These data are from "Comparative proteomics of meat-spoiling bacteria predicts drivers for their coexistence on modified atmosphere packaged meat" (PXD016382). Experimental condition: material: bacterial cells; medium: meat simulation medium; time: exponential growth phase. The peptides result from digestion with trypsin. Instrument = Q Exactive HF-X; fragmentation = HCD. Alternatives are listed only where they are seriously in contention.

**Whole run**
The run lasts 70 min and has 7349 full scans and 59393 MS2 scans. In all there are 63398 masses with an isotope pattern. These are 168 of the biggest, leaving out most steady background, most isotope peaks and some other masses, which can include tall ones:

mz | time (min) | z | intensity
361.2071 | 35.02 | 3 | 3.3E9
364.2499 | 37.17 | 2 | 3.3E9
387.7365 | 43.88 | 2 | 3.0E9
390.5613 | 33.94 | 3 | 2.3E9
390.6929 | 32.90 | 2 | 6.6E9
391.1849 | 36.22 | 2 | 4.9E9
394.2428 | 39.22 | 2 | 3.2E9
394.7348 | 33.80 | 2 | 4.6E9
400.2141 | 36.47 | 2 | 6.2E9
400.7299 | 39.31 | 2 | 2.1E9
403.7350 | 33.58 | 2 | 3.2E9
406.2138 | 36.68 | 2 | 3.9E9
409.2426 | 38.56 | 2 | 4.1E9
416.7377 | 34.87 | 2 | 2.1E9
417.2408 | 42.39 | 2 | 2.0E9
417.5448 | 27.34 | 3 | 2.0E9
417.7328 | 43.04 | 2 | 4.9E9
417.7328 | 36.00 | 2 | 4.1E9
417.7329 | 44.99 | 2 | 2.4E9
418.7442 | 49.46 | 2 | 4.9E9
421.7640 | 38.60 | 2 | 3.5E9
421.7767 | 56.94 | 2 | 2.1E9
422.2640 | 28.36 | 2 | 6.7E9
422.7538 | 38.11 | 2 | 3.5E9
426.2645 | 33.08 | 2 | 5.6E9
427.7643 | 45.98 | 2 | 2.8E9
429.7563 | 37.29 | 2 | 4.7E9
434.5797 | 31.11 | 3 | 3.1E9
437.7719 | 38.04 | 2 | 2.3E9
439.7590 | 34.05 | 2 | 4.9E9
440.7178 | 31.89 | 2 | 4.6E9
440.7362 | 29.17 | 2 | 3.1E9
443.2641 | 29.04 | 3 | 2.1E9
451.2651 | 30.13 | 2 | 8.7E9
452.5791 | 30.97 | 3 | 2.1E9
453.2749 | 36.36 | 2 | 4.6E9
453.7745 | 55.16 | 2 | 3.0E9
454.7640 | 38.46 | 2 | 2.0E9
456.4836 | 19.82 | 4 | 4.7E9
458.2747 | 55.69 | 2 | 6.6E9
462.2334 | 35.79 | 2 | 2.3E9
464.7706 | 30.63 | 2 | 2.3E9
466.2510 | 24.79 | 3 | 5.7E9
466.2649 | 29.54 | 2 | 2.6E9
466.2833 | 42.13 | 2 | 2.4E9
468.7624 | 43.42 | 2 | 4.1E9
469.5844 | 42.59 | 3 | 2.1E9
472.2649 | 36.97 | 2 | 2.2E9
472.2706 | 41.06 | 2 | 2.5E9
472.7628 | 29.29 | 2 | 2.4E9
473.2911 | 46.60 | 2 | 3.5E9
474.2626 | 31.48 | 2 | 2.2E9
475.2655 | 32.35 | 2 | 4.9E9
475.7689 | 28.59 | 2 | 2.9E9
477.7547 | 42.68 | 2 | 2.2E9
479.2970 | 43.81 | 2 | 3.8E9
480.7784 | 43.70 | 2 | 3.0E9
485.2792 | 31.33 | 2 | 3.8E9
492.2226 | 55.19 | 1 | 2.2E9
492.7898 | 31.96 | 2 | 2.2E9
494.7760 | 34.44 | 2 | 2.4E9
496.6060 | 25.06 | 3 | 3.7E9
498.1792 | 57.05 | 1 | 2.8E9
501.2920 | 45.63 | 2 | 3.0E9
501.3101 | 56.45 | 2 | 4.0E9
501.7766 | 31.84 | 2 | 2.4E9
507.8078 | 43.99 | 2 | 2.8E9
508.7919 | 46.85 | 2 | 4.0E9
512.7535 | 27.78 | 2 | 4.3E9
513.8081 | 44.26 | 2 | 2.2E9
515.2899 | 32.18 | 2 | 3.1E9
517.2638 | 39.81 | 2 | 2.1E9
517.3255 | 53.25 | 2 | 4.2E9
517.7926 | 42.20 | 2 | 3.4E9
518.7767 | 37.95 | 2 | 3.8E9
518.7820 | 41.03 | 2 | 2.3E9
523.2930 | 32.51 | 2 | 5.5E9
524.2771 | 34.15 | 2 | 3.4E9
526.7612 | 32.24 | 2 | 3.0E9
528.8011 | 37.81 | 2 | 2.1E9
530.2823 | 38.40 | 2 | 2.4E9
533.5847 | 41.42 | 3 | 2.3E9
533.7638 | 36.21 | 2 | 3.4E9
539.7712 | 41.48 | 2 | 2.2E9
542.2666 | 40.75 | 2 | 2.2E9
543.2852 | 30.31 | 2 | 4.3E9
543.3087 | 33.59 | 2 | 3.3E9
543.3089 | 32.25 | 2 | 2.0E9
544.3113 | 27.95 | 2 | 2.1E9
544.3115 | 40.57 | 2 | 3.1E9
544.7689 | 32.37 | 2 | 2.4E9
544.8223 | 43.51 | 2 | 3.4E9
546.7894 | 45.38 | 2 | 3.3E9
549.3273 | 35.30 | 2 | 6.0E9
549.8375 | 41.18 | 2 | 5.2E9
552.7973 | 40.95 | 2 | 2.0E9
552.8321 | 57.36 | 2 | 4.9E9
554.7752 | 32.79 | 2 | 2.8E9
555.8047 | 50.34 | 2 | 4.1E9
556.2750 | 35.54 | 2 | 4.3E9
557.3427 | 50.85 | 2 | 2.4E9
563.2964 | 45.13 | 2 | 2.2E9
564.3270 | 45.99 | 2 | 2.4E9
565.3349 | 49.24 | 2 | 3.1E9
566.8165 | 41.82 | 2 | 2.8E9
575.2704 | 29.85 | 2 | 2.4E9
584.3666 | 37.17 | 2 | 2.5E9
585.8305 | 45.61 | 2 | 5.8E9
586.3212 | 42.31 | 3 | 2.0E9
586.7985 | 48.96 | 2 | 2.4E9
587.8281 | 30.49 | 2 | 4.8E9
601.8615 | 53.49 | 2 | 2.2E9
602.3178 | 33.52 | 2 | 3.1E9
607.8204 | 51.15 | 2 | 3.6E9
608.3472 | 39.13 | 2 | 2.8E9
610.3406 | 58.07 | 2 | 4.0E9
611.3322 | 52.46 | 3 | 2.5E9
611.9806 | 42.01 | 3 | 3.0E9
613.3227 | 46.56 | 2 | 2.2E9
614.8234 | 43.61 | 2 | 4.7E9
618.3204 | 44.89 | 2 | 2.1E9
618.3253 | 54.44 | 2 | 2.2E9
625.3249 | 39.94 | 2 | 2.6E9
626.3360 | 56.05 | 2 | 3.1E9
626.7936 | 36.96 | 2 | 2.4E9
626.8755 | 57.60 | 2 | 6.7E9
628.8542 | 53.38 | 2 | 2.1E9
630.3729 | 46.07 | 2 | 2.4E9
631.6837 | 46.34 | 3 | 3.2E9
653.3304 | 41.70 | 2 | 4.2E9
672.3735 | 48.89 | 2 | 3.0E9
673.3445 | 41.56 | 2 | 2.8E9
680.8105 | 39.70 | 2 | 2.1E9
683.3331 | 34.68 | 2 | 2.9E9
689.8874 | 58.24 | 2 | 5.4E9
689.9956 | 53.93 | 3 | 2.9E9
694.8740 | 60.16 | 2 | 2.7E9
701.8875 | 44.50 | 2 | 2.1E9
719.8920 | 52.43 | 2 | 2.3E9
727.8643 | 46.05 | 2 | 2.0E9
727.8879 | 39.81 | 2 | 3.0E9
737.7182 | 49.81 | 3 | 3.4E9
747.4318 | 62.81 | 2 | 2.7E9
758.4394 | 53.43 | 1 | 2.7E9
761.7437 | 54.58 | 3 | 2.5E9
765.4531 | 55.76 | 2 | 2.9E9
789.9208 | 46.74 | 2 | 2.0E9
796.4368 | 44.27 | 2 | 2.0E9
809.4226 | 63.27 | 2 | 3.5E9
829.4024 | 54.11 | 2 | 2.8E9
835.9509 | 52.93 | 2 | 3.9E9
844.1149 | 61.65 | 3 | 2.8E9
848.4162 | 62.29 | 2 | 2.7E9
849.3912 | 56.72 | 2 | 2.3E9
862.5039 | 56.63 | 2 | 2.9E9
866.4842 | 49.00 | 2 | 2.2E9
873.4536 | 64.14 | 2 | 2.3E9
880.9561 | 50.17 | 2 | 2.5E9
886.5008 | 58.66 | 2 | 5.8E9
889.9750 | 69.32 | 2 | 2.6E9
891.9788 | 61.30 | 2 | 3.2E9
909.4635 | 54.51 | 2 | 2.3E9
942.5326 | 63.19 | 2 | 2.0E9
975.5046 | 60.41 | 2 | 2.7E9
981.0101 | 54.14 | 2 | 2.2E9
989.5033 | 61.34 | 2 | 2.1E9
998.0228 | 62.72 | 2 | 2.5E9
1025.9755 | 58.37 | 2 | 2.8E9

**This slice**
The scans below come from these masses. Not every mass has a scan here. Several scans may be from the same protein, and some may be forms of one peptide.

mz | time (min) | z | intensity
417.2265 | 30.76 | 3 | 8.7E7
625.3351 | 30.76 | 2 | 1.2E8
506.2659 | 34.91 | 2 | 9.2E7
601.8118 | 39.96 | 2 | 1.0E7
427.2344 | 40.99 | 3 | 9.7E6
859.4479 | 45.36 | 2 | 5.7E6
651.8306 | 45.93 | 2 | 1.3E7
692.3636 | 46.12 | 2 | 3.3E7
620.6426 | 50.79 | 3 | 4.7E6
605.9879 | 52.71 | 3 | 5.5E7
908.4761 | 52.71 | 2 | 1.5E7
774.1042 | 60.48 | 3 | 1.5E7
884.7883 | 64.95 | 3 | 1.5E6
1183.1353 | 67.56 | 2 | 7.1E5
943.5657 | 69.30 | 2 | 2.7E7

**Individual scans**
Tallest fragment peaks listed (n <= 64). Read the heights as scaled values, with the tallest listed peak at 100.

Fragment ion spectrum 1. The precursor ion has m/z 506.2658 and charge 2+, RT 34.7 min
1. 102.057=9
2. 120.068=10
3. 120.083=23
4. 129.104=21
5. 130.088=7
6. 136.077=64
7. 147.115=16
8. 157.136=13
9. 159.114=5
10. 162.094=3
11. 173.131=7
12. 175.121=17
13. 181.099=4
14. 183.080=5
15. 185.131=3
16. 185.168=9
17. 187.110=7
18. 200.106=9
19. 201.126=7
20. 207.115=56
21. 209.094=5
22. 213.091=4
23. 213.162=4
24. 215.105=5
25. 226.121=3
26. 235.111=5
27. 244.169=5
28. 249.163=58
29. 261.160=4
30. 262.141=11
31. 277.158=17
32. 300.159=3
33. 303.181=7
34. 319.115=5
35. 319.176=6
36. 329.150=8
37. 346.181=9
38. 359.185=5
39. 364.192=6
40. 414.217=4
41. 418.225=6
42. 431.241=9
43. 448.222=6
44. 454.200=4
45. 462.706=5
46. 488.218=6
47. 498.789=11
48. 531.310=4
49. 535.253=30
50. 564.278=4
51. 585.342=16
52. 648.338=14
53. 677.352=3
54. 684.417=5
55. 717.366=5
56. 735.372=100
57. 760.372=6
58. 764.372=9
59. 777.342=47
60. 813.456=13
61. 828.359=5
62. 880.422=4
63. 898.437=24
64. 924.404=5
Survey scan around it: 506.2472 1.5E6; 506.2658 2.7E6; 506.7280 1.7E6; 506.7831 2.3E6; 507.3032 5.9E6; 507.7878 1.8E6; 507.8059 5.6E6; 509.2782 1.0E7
Fragment annotation: 175.121: y1 +R; 648.338: y5; 735.372: y6 +S; 898.437: y7 +Y; 277.158: b2 +LY; 364.192: b3 +S; 717.366: y6-H2O; 359.185: y6-H2O²⁺; 880.422: y7-H2O; 346.181: b3-H2O; 249.163: a2; 102.057: immonium E; 136.077: immonium Y
Sequence: LYSTKEDR, probability 45%
Protein: PTS system mannose/fructose/sorbose family transporter subunit IID (RAK27_14625, A0AAW9JX63, Carnobacterium maltaromaticum), if the peptide is right

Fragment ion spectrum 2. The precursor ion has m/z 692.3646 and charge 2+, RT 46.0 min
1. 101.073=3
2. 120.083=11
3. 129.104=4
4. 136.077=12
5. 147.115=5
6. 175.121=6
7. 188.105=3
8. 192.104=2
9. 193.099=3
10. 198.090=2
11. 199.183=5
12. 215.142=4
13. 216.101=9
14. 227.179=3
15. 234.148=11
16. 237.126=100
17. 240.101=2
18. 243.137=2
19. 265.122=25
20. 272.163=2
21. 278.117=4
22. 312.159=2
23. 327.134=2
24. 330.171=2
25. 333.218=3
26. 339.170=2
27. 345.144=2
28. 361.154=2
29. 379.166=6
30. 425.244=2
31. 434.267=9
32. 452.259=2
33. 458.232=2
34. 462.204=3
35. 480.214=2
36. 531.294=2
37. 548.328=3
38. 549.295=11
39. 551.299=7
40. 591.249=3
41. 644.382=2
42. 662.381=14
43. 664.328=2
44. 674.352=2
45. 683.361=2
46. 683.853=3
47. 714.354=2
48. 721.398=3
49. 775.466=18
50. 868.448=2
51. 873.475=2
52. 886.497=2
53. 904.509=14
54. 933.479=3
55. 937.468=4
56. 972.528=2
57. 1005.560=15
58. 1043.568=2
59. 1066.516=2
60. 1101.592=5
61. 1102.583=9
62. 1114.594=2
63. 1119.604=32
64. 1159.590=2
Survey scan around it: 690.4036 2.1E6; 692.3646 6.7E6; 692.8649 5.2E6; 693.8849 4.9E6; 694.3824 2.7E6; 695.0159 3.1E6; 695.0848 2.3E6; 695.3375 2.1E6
Fragment annotation: 147.115: y1 +K; 234.148: y2 +S; 333.218: y3 +V; 434.267: y4 +T; 549.295: y5 +D; 662.381: y6 +L; 775.466: y7 +L; 904.509: y8 +E; 1005.560: y9 +T; 1119.604: y10 +N; 265.122: b2 +TY; 379.166: b3 +N; 480.214: b4 +T; 129.104: y1-H2O; 886.497: y8-H2O; 1101.592: y10-H2O; 1102.583: y10-NH3; 551.299: y10-H2O²⁺; 361.154: b3-H2O; 462.204: b4-H2O; 591.249: b5-H2O; 237.126: a2; 683.361: precursor-H2O²⁺; 683.853: precursor-NH3²⁺; 188.105: internal NT-CO; 198.090: internal NT-H2O; 199.183: internal LL-CO; 215.142: internal EL-CO; 216.101: internal NT; 227.179: internal LL; 243.137: internal EL; 278.117: internal YN; 312.159: internal LDT-H2O; 327.134: internal NTE-H2O; 330.171: internal LDT; 345.144: internal NTE; 458.232: internal NTEL; 136.077: immonium Y
Sequence: TYNTELLDTVSK, probability 99%
Protein: Heptaprenyl diphosphate synthase component II (C122C_0226, A0A9Q3SXP7)

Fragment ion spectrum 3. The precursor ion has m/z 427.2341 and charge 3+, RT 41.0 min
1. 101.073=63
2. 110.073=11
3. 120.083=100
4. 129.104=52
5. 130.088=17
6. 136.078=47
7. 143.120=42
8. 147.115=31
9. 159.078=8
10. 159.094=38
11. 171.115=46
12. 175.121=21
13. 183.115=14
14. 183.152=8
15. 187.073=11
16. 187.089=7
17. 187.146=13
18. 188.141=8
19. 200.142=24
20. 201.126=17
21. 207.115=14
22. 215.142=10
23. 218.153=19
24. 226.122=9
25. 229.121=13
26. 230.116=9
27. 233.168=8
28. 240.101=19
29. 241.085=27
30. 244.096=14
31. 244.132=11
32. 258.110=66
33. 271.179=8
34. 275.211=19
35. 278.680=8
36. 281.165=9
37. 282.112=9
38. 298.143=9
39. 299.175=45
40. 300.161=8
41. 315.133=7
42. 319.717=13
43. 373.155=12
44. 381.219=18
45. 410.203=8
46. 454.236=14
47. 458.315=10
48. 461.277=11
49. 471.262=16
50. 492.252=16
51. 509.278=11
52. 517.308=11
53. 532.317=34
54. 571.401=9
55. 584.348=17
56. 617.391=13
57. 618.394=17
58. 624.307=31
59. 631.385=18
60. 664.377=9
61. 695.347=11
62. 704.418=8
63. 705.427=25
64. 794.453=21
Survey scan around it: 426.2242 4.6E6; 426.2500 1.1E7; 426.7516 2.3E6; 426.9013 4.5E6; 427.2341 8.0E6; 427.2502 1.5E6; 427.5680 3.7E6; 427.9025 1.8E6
Fragment annotation: 147.115: y1 +K; 275.211: y2 +K; 461.277: y4 +AD; 532.317: y5 +A; 631.385: y6 +V; 794.453: y7 +Y; 229.121: b2 +LD; 300.161: b3 +A; 129.104: y1-H2O; 130.088: y1-NH3; 201.126: a2; 258.110: internal AAD; 373.155: internal DAW; 136.078: immonium Y; 159.094: immonium W
Sequence: LDAWYVAADKK, probability 99%
Protein: Alpha/beta hydrolase (C122C_0859, A0A9Q3SXU5)
Looks chimeric with: NLKDIADQYAK (3+), giving 218.153: y2; 381.219: y3; 471.262: b4; 509.278: y4; 584.348: b5; 624.307: y5; 695.347: y6

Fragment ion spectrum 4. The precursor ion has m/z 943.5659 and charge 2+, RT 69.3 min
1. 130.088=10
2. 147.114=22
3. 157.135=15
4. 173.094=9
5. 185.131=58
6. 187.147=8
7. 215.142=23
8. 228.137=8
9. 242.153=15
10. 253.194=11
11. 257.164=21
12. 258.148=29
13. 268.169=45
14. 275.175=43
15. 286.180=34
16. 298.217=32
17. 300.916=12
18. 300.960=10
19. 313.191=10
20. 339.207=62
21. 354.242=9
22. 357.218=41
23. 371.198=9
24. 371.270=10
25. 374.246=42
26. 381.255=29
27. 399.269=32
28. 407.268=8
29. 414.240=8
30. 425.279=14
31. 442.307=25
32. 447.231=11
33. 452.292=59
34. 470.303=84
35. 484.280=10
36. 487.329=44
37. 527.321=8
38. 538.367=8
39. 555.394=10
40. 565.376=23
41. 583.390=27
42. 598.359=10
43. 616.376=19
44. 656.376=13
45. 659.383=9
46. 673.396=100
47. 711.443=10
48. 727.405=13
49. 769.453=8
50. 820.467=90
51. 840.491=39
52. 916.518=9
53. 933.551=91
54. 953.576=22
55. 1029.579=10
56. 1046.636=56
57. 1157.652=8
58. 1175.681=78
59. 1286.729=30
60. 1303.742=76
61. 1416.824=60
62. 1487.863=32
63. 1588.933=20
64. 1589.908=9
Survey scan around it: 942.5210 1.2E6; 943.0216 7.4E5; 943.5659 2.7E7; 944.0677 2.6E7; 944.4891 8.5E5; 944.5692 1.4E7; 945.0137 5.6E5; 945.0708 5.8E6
Fragment annotation: 147.114: y1 +K; 275.175: y2 +Q; 374.246: y3 +V; 487.329: y4 +L; 616.376: y5 +E; 673.396: y6 +G; 820.467: y7 +F; 933.551: y8 +L; 1046.636: y9 +I; 1175.681: y10 +E; 1303.742: y11 +Q; 1416.824: y12 +L; 1487.863: y13 +A; 185.131: b2 +LA; 298.217: b3 +L; 399.269: b4 +T; 470.303: b5 +A; 583.390: b6 +L; 711.443: b7 +Q; 840.491: b8 +E; 953.576: b9 +I; 130.088: y1-NH3; 257.164: y2-H2O; 258.148: y2-NH3; 357.218: y3-NH3; 598.359: y5-H2O; 916.518: y8-NH3; 381.255: b4-H2O; 452.292: b5-H2O; 565.376: b6-H2O; 157.135: a2; 371.270: a4; 442.307: a5; 555.394: a6; 173.094: internal TA; 187.147: internal LT-CO; 215.142: internal LT; 228.137: internal VQ; 242.153: internal LQ; 268.169: internal ALT-H2O; 286.180: internal ALT; 313.191: internal ALQ; 371.198: internal LQE; 414.240: internal TALQ; 447.231: internal LFGE; 484.280: internal LQEI
Sequence: LALTALQEILFGELVQK, probability 99%
Protein: Heptaprenyl diphosphate synthase component II (C122C_0226, A0A9Q3SXP7)

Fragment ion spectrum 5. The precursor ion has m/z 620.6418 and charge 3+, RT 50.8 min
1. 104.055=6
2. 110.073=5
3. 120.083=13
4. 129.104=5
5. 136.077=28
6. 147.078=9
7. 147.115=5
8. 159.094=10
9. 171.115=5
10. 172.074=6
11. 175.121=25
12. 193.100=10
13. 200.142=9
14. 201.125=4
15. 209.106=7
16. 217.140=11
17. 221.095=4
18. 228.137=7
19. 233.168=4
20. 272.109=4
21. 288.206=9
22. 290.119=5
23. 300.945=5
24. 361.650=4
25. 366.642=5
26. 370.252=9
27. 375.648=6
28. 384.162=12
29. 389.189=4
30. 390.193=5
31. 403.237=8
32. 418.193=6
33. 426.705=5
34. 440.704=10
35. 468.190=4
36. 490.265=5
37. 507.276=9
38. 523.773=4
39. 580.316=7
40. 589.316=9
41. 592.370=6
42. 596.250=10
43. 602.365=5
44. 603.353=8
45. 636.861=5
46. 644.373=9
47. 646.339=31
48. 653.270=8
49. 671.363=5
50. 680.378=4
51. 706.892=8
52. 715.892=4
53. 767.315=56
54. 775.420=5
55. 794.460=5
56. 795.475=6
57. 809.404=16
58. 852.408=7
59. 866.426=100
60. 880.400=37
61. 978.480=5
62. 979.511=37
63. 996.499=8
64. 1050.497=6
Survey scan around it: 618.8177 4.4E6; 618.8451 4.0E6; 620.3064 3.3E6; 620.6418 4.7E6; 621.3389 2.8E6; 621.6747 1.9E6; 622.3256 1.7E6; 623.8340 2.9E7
Fragment annotation: 175.121: y1 +R; 403.237: y3 +LD; 589.316: y4 +W; 646.339: y5 +G; 809.404: y6 +Y; 866.426: y7 +G; 979.511: y8 +I; 209.106: b2 +AH; 468.190: b5 +GDS; 596.250: b6 +Q; 653.270: b7 +G; 767.315: b8 +N; 384.162: b8²⁺; 880.400: b9 +I; 440.704: b9²⁺; 375.648: b8-NH3²⁺; 852.408: a9; 171.115: internal IG; 172.074: internal GN; 193.100: internal GY-CO; 200.142: internal NI-CO; 221.095: internal GY; 228.137: internal NI; 110.073: immonium H; 136.077: immonium Y; 159.094: immonium W
Sequence: AHGDSQGNIIGYGWLDR as its M+1 isotope, probability 99%
Protein: Alpha/beta hydrolase (C122C_0859, A0A9Q3SXU5)

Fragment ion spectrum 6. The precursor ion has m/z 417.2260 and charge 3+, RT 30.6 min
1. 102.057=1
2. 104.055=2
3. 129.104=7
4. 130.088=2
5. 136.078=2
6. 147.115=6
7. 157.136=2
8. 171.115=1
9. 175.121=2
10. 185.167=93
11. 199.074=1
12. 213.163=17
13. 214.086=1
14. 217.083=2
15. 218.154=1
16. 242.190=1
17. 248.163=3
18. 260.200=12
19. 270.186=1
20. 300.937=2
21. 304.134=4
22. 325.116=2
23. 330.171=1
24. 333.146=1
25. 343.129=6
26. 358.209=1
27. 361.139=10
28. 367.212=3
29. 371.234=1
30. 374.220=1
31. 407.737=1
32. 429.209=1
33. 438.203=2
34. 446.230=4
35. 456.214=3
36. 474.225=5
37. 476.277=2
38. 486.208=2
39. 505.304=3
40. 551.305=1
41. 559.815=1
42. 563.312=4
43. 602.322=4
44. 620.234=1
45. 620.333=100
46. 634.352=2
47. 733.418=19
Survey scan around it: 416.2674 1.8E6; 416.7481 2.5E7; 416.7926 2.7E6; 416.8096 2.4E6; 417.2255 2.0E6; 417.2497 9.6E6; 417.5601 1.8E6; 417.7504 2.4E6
Fragment annotation: 147.115: y1 +K; 248.163: y2 +T; 505.304: y5 +SGI; 634.352: y6 +E; 559.815: y10²⁺; 129.104: y1-H2O; 130.088: y1-NH3; 551.305: y10-NH3²⁺; 102.057: immonium E; 104.055: immonium M
Sequence: MKDLQESGITK, probability 90%
Protein: Low temperature requirement C protein (C122C_1870, A0A9Q3XTJ3)

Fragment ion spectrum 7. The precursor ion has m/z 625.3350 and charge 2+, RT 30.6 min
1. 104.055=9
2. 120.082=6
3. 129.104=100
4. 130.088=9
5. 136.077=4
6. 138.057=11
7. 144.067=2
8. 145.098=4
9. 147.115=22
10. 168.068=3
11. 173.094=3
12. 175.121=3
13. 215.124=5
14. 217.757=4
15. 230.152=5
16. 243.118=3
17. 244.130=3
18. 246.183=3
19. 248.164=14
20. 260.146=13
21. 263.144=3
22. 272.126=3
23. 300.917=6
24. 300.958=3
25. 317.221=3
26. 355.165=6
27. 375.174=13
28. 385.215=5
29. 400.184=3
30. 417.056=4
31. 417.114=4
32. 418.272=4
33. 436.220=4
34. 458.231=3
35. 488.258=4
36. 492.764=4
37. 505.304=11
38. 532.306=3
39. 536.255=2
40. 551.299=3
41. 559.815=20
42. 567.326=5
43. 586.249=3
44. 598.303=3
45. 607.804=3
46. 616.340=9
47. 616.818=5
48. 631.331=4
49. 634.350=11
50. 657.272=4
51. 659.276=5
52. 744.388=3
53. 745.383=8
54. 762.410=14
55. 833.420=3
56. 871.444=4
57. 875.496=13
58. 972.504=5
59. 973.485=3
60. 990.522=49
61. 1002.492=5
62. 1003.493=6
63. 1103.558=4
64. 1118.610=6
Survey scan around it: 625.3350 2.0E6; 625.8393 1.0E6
Same neutral mass as scan 6, in a different charge state and at about the same time. The peaks in common include scan 6's y1, y2, y5, y6 and y10²⁺.
Fragment annotation: 147.115: y1 +K; 248.164: y2 +T; 418.272: y4 +GI; 505.304: y5 +S; 634.350: y6 +E; 762.410: y7 +Q; 875.496: y8 +L; 990.522: y9 +D; 1118.610: y10 +K; 559.815: y10²⁺; 260.146: b2 +MK; 375.174: b3 +D; 488.258: b4 +L; 1103.558: b10; 129.104: y1-H2O; 130.088: y1-NH3; 230.152: y2-H2O; 616.340: y6-H2O; 745.383: y7-NH3; 972.504: y9-H2O; 551.299: y10-NH3²⁺; 243.118: b2-NH3; 598.303: b5-H2O; 616.818: precursor-NH3²⁺; 244.130: internal KD; 458.231: internal LQES; 104.055: immonium M
Sequence: MKDLQESGITK, probability 99%
Protein: Low temperature requirement C protein (C122C_1870, A0A9Q3XTJ3)

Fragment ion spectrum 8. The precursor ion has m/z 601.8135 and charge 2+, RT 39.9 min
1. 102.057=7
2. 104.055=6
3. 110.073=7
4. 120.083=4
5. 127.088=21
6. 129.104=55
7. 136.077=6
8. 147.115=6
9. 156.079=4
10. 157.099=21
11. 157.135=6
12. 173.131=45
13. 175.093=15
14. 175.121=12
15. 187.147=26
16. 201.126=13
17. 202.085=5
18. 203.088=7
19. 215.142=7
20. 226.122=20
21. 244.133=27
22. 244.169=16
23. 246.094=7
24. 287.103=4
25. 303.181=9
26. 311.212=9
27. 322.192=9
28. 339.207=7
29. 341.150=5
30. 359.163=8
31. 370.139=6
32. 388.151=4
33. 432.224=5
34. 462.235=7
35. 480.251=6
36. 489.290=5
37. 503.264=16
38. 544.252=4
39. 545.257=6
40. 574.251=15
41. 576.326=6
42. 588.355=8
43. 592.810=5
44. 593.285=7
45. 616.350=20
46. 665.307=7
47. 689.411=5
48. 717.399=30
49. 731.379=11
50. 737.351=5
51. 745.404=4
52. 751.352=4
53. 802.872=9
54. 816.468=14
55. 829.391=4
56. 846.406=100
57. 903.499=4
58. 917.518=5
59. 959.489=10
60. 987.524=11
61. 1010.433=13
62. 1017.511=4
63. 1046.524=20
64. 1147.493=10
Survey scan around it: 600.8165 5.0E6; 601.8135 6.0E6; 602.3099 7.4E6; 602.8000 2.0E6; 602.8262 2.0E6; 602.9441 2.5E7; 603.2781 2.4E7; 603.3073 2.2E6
Fragment annotation: 175.121: y1 +R; 303.181: y3 +GA; 432.224: y4 +E; 503.264: y5 +A; 616.350: y6 +I; 731.379: y7 +D; 846.406: y8 +N(deam); 959.489: y9 +I; 480.251: y9²⁺; 1046.524: y10 +S; 157.099: b2 +GV; 244.133: b3 +S; 226.122: b3-H2O; 339.207: b4-H2O; 129.104: a2; 592.810: precursor-H2O²⁺; 173.131: internal SI-CO; 201.126: internal SI; 102.057: immonium E
Sequence: GVSIN(deam)DIAEGAR, probability 99%
Protein: Low temperature requirement C protein (C122C_1870, A0A9Q3XTJ3)

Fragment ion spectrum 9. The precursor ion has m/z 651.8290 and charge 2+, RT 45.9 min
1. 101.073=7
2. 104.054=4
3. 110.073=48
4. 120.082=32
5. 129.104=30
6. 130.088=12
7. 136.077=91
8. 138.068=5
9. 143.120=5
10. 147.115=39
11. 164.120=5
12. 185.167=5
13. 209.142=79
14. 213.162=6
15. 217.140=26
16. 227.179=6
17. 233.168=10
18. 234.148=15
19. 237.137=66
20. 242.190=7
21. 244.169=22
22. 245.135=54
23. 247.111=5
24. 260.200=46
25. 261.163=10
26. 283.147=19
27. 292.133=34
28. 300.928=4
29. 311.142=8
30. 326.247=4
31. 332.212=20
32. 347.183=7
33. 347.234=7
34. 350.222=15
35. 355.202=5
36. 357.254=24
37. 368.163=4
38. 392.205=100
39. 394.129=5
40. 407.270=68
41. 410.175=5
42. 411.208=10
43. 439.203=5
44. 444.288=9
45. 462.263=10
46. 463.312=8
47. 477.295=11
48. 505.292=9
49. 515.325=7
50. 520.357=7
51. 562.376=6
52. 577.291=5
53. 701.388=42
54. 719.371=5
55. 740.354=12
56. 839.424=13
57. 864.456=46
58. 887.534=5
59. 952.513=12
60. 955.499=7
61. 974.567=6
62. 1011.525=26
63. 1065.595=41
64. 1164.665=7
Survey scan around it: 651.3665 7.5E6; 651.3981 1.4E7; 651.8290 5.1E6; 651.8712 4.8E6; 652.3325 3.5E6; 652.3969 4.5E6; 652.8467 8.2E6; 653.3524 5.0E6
Fragment annotation: 147.115: y1 +K; 260.200: y2 +L; 357.254: y3 +P; 444.288: y4 +S; 515.325: y5 +A; 701.388: y7 +GE; 864.456: y8 +Y; 1011.525: y9 +F; 292.133: b3 +AGY; 439.203: b4 +F; 129.104: y1-H2O; 130.088: y1-NH3; 242.190: y2-H2O; 101.073: a2; 411.208: a4; 368.163: internal GYF; 120.082: immonium F; 136.077: immonium Y
Sequence: AGYFYGEASPLK, probability 99%
Protein: Alpha/beta hydrolase (C122C_0859, A0A9Q3SXU5)
Looks chimeric with: HVLIVYDDLSK (2+), giving 234.148: y2; 237.137: b2; 347.234: y3; 350.222: b3; 462.263: y4; 562.376: b5; 577.291: y5; 740.354: y6; 839.424: y7; 952.513: y8; 955.499: b8; 1065.595: y9; 1164.665: y10

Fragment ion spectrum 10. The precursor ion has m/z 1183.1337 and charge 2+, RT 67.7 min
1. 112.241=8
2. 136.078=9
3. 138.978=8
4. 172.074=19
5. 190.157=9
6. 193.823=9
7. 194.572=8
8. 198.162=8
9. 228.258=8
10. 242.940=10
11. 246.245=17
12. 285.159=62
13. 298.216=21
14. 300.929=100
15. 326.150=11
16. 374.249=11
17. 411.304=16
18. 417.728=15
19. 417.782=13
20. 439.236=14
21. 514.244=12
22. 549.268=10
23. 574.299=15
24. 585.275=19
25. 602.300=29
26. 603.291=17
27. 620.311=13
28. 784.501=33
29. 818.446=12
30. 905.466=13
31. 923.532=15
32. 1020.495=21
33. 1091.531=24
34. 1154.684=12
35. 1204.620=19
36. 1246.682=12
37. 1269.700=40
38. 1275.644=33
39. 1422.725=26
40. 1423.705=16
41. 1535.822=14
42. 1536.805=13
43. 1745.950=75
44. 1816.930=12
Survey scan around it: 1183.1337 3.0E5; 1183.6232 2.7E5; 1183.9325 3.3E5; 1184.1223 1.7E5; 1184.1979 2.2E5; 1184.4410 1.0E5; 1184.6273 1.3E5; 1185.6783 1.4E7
Fragment annotation: 905.466: y8; 1020.495: y9 +D; 1091.531: y10 +A; 1204.620: y11 +L; 1275.644: y12 +A; 1422.725: y13 +F; 1535.822: y14 +L; 1745.950: y16 +PI; 172.074: b2 +NG; 285.159: b3 +I; 549.268: b5 +YT; 620.311: b6 +A; 602.300: b6-H2O; 603.291: b6-NH3; 374.249: internal ILF; 136.078: immonium Y
Sequence: NGIYTAPILFALADSEVQESVK, probability 99%
Protein: Heptaprenyl diphosphate synthase component II (C122C_0226, A0A9Q3SXP7)

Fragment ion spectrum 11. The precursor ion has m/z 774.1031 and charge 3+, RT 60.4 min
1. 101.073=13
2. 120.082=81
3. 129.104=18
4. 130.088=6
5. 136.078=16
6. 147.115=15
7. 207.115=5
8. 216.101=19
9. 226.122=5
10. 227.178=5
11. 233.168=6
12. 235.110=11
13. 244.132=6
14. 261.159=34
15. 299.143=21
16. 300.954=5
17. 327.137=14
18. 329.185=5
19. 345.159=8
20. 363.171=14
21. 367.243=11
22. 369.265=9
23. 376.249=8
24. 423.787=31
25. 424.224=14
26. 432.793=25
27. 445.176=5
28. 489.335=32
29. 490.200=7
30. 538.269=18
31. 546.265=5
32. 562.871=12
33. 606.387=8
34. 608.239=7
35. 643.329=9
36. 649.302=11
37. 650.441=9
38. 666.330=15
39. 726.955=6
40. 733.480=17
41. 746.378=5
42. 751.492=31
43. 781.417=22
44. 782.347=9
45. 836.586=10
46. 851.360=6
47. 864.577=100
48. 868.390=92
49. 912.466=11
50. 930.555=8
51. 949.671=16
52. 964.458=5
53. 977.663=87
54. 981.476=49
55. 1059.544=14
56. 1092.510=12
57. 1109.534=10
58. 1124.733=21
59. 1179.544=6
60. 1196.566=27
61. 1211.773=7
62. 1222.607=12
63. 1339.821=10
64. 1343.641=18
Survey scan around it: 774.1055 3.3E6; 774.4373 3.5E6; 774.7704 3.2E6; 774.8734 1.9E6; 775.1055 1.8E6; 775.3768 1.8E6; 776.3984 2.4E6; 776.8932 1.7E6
Fragment annotation: 147.115: y1 +K; 261.159: y2 +N; 424.224: y3 +Y; 538.269: y4 +N; 666.330: y5 +Q; 868.390: y7 +SD; 981.476: y8 +L; 1109.534: y9 +Q; 1196.566: y10 +S; 1343.641: y11 +F; 369.265: b3 +LVR; 650.441: b6 +PAL; 751.492: b7 +T; 376.249: b7²⁺; 864.577: b8 +L; 432.793: b8²⁺; 977.663: b9 +I; 489.335: b9²⁺; 1124.733: b10 +F; 562.871: b10²⁺; 1211.773: b11 +S; 606.387: b11²⁺; 1339.821: b12 +Q; 726.955: b13²⁺ +L; 129.104: y1-H2O; 130.088: y1-NH3; 244.132: y2-NH3; 649.302: y5-NH3; 851.360: y7-NH3; 964.458: y8-NH3; 1092.510: y9-NH3; 546.265: y9-H2O²⁺; 1179.544: y10-NH3; 733.480: b7-H2O; 367.243: b7-H2O²⁺; 423.787: b8-H2O²⁺; 836.586: a8; 949.671: a9; 207.115: internal FS-CO; 216.101: internal SQ; 227.178: internal LI; 235.110: internal FS; 329.185: internal SQL; 345.159: internal FSQ-H2O; 363.171: internal FSQ; 445.176: internal SDQN; 101.073: immonium Q; 120.082: immonium F; 136.078: immonium Y
Sequence: LVRPALTLIFSQLSDQNYNK, probability 99%
Protein: Heptaprenyl diphosphate synthase component II (C122C_0226, A0A9Q3SXP7)

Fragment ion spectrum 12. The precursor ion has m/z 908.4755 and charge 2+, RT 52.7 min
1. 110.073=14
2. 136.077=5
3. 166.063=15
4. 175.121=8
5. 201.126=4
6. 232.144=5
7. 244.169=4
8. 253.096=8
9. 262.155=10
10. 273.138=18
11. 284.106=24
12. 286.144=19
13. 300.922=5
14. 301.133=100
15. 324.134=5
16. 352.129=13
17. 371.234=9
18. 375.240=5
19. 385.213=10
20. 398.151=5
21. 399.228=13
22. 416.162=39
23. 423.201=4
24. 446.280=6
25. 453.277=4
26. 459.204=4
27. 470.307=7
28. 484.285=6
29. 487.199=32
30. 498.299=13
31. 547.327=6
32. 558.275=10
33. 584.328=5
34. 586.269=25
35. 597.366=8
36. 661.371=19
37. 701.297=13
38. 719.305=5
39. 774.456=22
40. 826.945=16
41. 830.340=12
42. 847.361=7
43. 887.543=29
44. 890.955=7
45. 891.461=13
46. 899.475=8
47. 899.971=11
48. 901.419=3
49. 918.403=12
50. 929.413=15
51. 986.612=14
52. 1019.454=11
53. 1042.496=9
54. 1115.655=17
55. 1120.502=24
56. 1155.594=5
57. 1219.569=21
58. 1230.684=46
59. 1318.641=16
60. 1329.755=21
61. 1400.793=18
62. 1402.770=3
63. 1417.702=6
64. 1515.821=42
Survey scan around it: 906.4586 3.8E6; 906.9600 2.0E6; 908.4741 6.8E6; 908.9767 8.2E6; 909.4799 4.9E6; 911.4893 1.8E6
Fragment annotation: 175.121: y1 +R; 262.155: y2 +S; 375.240: y3 +I; 446.280: y4 +A; 547.327: y5 +T; 661.371: y6 +N; 774.456: y7 +L; 887.543: y8 +L; 986.612: y9 +V; 1115.655: y10 +E; 1230.684: y11 +D; 1329.755: y12 +V; 1400.793: y13 +A; 1515.821: y14 +D; 826.945: y15²⁺ +H; 301.133: b2 +YH; 416.162: b3 +D; 487.199: b4 +A; 586.269: b5 +V; 701.297: b6 +D; 830.340: b7 +E; 929.413: b8 +V; 1042.496: b9 +L; 398.151: b3-H2O; 273.138: a2; 459.204: a4; 558.275: a5; 901.419: a8; 899.475: precursor-H2O²⁺; 899.971: precursor-NH3²⁺; 201.126: internal IS; 253.096: internal HD; 286.144: internal DAV; 324.134: internal HDA; 423.201: internal HDAV; 110.073: immonium H; 136.077: immonium Y
Sequence: YHDAVDEVLLNTAISR, probability 99%
Protein: Low temperature requirement C protein (C122C_1870, A0A9Q3XTJ3)

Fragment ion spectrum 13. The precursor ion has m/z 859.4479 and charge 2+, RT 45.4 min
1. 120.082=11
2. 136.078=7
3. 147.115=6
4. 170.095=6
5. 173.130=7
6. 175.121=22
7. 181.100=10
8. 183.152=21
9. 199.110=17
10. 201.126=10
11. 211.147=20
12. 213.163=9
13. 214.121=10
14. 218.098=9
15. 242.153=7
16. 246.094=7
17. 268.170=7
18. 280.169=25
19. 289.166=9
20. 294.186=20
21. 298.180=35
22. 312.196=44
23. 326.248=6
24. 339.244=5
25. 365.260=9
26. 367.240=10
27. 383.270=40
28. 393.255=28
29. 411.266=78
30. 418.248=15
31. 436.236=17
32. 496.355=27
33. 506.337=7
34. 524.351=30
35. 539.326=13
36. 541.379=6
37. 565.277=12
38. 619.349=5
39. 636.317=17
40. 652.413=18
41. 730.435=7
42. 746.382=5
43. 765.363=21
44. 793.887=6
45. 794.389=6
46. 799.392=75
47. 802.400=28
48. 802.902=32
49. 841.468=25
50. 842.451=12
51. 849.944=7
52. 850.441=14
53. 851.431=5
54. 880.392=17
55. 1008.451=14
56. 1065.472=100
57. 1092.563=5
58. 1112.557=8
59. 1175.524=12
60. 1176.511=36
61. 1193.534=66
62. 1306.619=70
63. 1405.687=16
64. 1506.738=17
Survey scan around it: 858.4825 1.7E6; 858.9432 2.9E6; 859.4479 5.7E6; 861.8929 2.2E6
Fragment annotation: no ion series assigned
Sequence: none found

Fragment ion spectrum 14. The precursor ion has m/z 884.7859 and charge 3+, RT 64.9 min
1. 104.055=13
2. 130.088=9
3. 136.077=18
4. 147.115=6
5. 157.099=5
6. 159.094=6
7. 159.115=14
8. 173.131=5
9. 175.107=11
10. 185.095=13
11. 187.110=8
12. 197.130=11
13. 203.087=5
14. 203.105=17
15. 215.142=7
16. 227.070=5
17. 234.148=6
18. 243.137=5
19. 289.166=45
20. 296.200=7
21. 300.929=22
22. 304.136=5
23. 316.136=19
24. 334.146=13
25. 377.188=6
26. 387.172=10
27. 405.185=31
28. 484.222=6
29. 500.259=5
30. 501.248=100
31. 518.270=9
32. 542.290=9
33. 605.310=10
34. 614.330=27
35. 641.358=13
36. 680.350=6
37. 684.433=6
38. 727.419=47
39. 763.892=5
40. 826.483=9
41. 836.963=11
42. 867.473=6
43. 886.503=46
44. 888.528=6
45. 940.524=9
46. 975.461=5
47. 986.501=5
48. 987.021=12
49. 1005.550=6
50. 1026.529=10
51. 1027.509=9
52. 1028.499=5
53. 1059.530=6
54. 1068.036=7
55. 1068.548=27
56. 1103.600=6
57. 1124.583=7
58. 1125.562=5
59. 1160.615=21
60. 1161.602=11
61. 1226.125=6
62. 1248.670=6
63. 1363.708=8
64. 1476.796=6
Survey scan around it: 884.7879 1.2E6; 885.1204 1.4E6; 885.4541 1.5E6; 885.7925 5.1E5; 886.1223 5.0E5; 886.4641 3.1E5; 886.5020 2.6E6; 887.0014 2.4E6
Fragment annotation: 289.166: y2 +NR; 501.248: y4 +PD; 614.330: y5 +I; 727.419: y6 +L; 826.483: y7 +V; 940.524: y8 +N; 1103.600: y9 +Y; 1160.615: y10 +G; 986.501: y17²⁺; 1068.036: y18²⁺ +Y; 1124.583: y19²⁺ +I; 203.105: b2 +TT; 334.146: b3 +M; 405.185: b4 +A; 518.270: b5 +I; 484.222: y4-NH3; 1059.530: y18-NH3²⁺; 185.095: b2-H2O; 316.136: b3-H2O; 387.172: b4-H2O; 500.259: b5-H2O; 175.107: a2; 377.188: a4; 203.087: internal MA; 215.142: internal EL-CO; 243.137: internal EL; 304.136: internal TMA; 104.055: immonium M; 136.077: immonium Y
Sequence: TTMAIYGELFHDLGYNVLIPDNR, probability 99%
Protein: Alpha/beta hydrolase (C122C_0859, A0A9Q3SXU5)

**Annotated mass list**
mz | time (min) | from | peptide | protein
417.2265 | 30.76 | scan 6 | MKDLQESGITK | Low temperature requirement C protein (A0A9Q3XTJ3)
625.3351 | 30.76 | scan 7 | MKDLQESGITK | Low temperature requirement C protein (A0A9Q3XTJ3)
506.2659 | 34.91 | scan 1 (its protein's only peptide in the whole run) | LYSTKEDR (only a guess) | PTS system mannose/fructose/sorbose family transporter subunit IID (A0AAW9JX63), if the peptide is right (rests on one peptide)
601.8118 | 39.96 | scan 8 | GVSIN(deam)DIAEGAR | Low temperature requirement C protein (A0A9Q3XTJ3)
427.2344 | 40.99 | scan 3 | LDAWYVAADKK | Alpha/beta hydrolase (A0A9Q3SXU5)
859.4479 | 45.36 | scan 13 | unknown | -
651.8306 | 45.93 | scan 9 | AGYFYGEASPLK | Alpha/beta hydrolase (A0A9Q3SXU5)
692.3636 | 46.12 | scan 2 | TYNTELLDTVSK | Heptaprenyl diphosphate synthase component II (A0A9Q3SXP7)
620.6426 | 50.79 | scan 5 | AHGDSQGNIIGYGWLDR as its M+1 isotope | Alpha/beta hydrolase (A0A9Q3SXU5)
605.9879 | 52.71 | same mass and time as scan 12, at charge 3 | YHDAVDEVLLNTAISR | Low temperature requirement C protein (A0A9Q3XTJ3)
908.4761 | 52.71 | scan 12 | YHDAVDEVLLNTAISR | Low temperature requirement C protein (A0A9Q3XTJ3)
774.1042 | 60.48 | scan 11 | LVRPALTLIFSQLSDQNYNK | Heptaprenyl diphosphate synthase component II (A0A9Q3SXP7)
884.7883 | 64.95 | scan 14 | TTMAIYGELFHDLGYNVLIPDNR | Alpha/beta hydrolase (A0A9Q3SXU5)
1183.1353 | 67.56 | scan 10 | NGIYTAPILFALADSEVQESVK | Heptaprenyl diphosphate synthase component II (A0A9Q3SXP7)
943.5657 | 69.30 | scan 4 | LALTALQEILFGELVQK | Heptaprenyl diphosphate synthase component II (A0A9Q3SXP7)

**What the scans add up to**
- Scans 2, 4, 10 and 11: 4 peptides of Heptaprenyl diphosphate synthase component II (C122C_0226, A0A9Q3SXP7). These scans cover residues 51-70, 140-156, 194-205 and 242-263 of its 332 residues.
- Scans 3, 5, 9 and 14: 4 peptides of Alpha/beta hydrolase (C122C_0859, A0A9Q3SXU5). These scans cover residues 75-85, 101-140 and 228-239 of its 309 residues.
- Scans 6, 7, 8 and 12: 3 peptides of Low temperature requirement C protein (C122C_1870, A0A9Q3XTJ3). These scans cover residues 1-11, 16-27 and 34-49 of its 161 residues.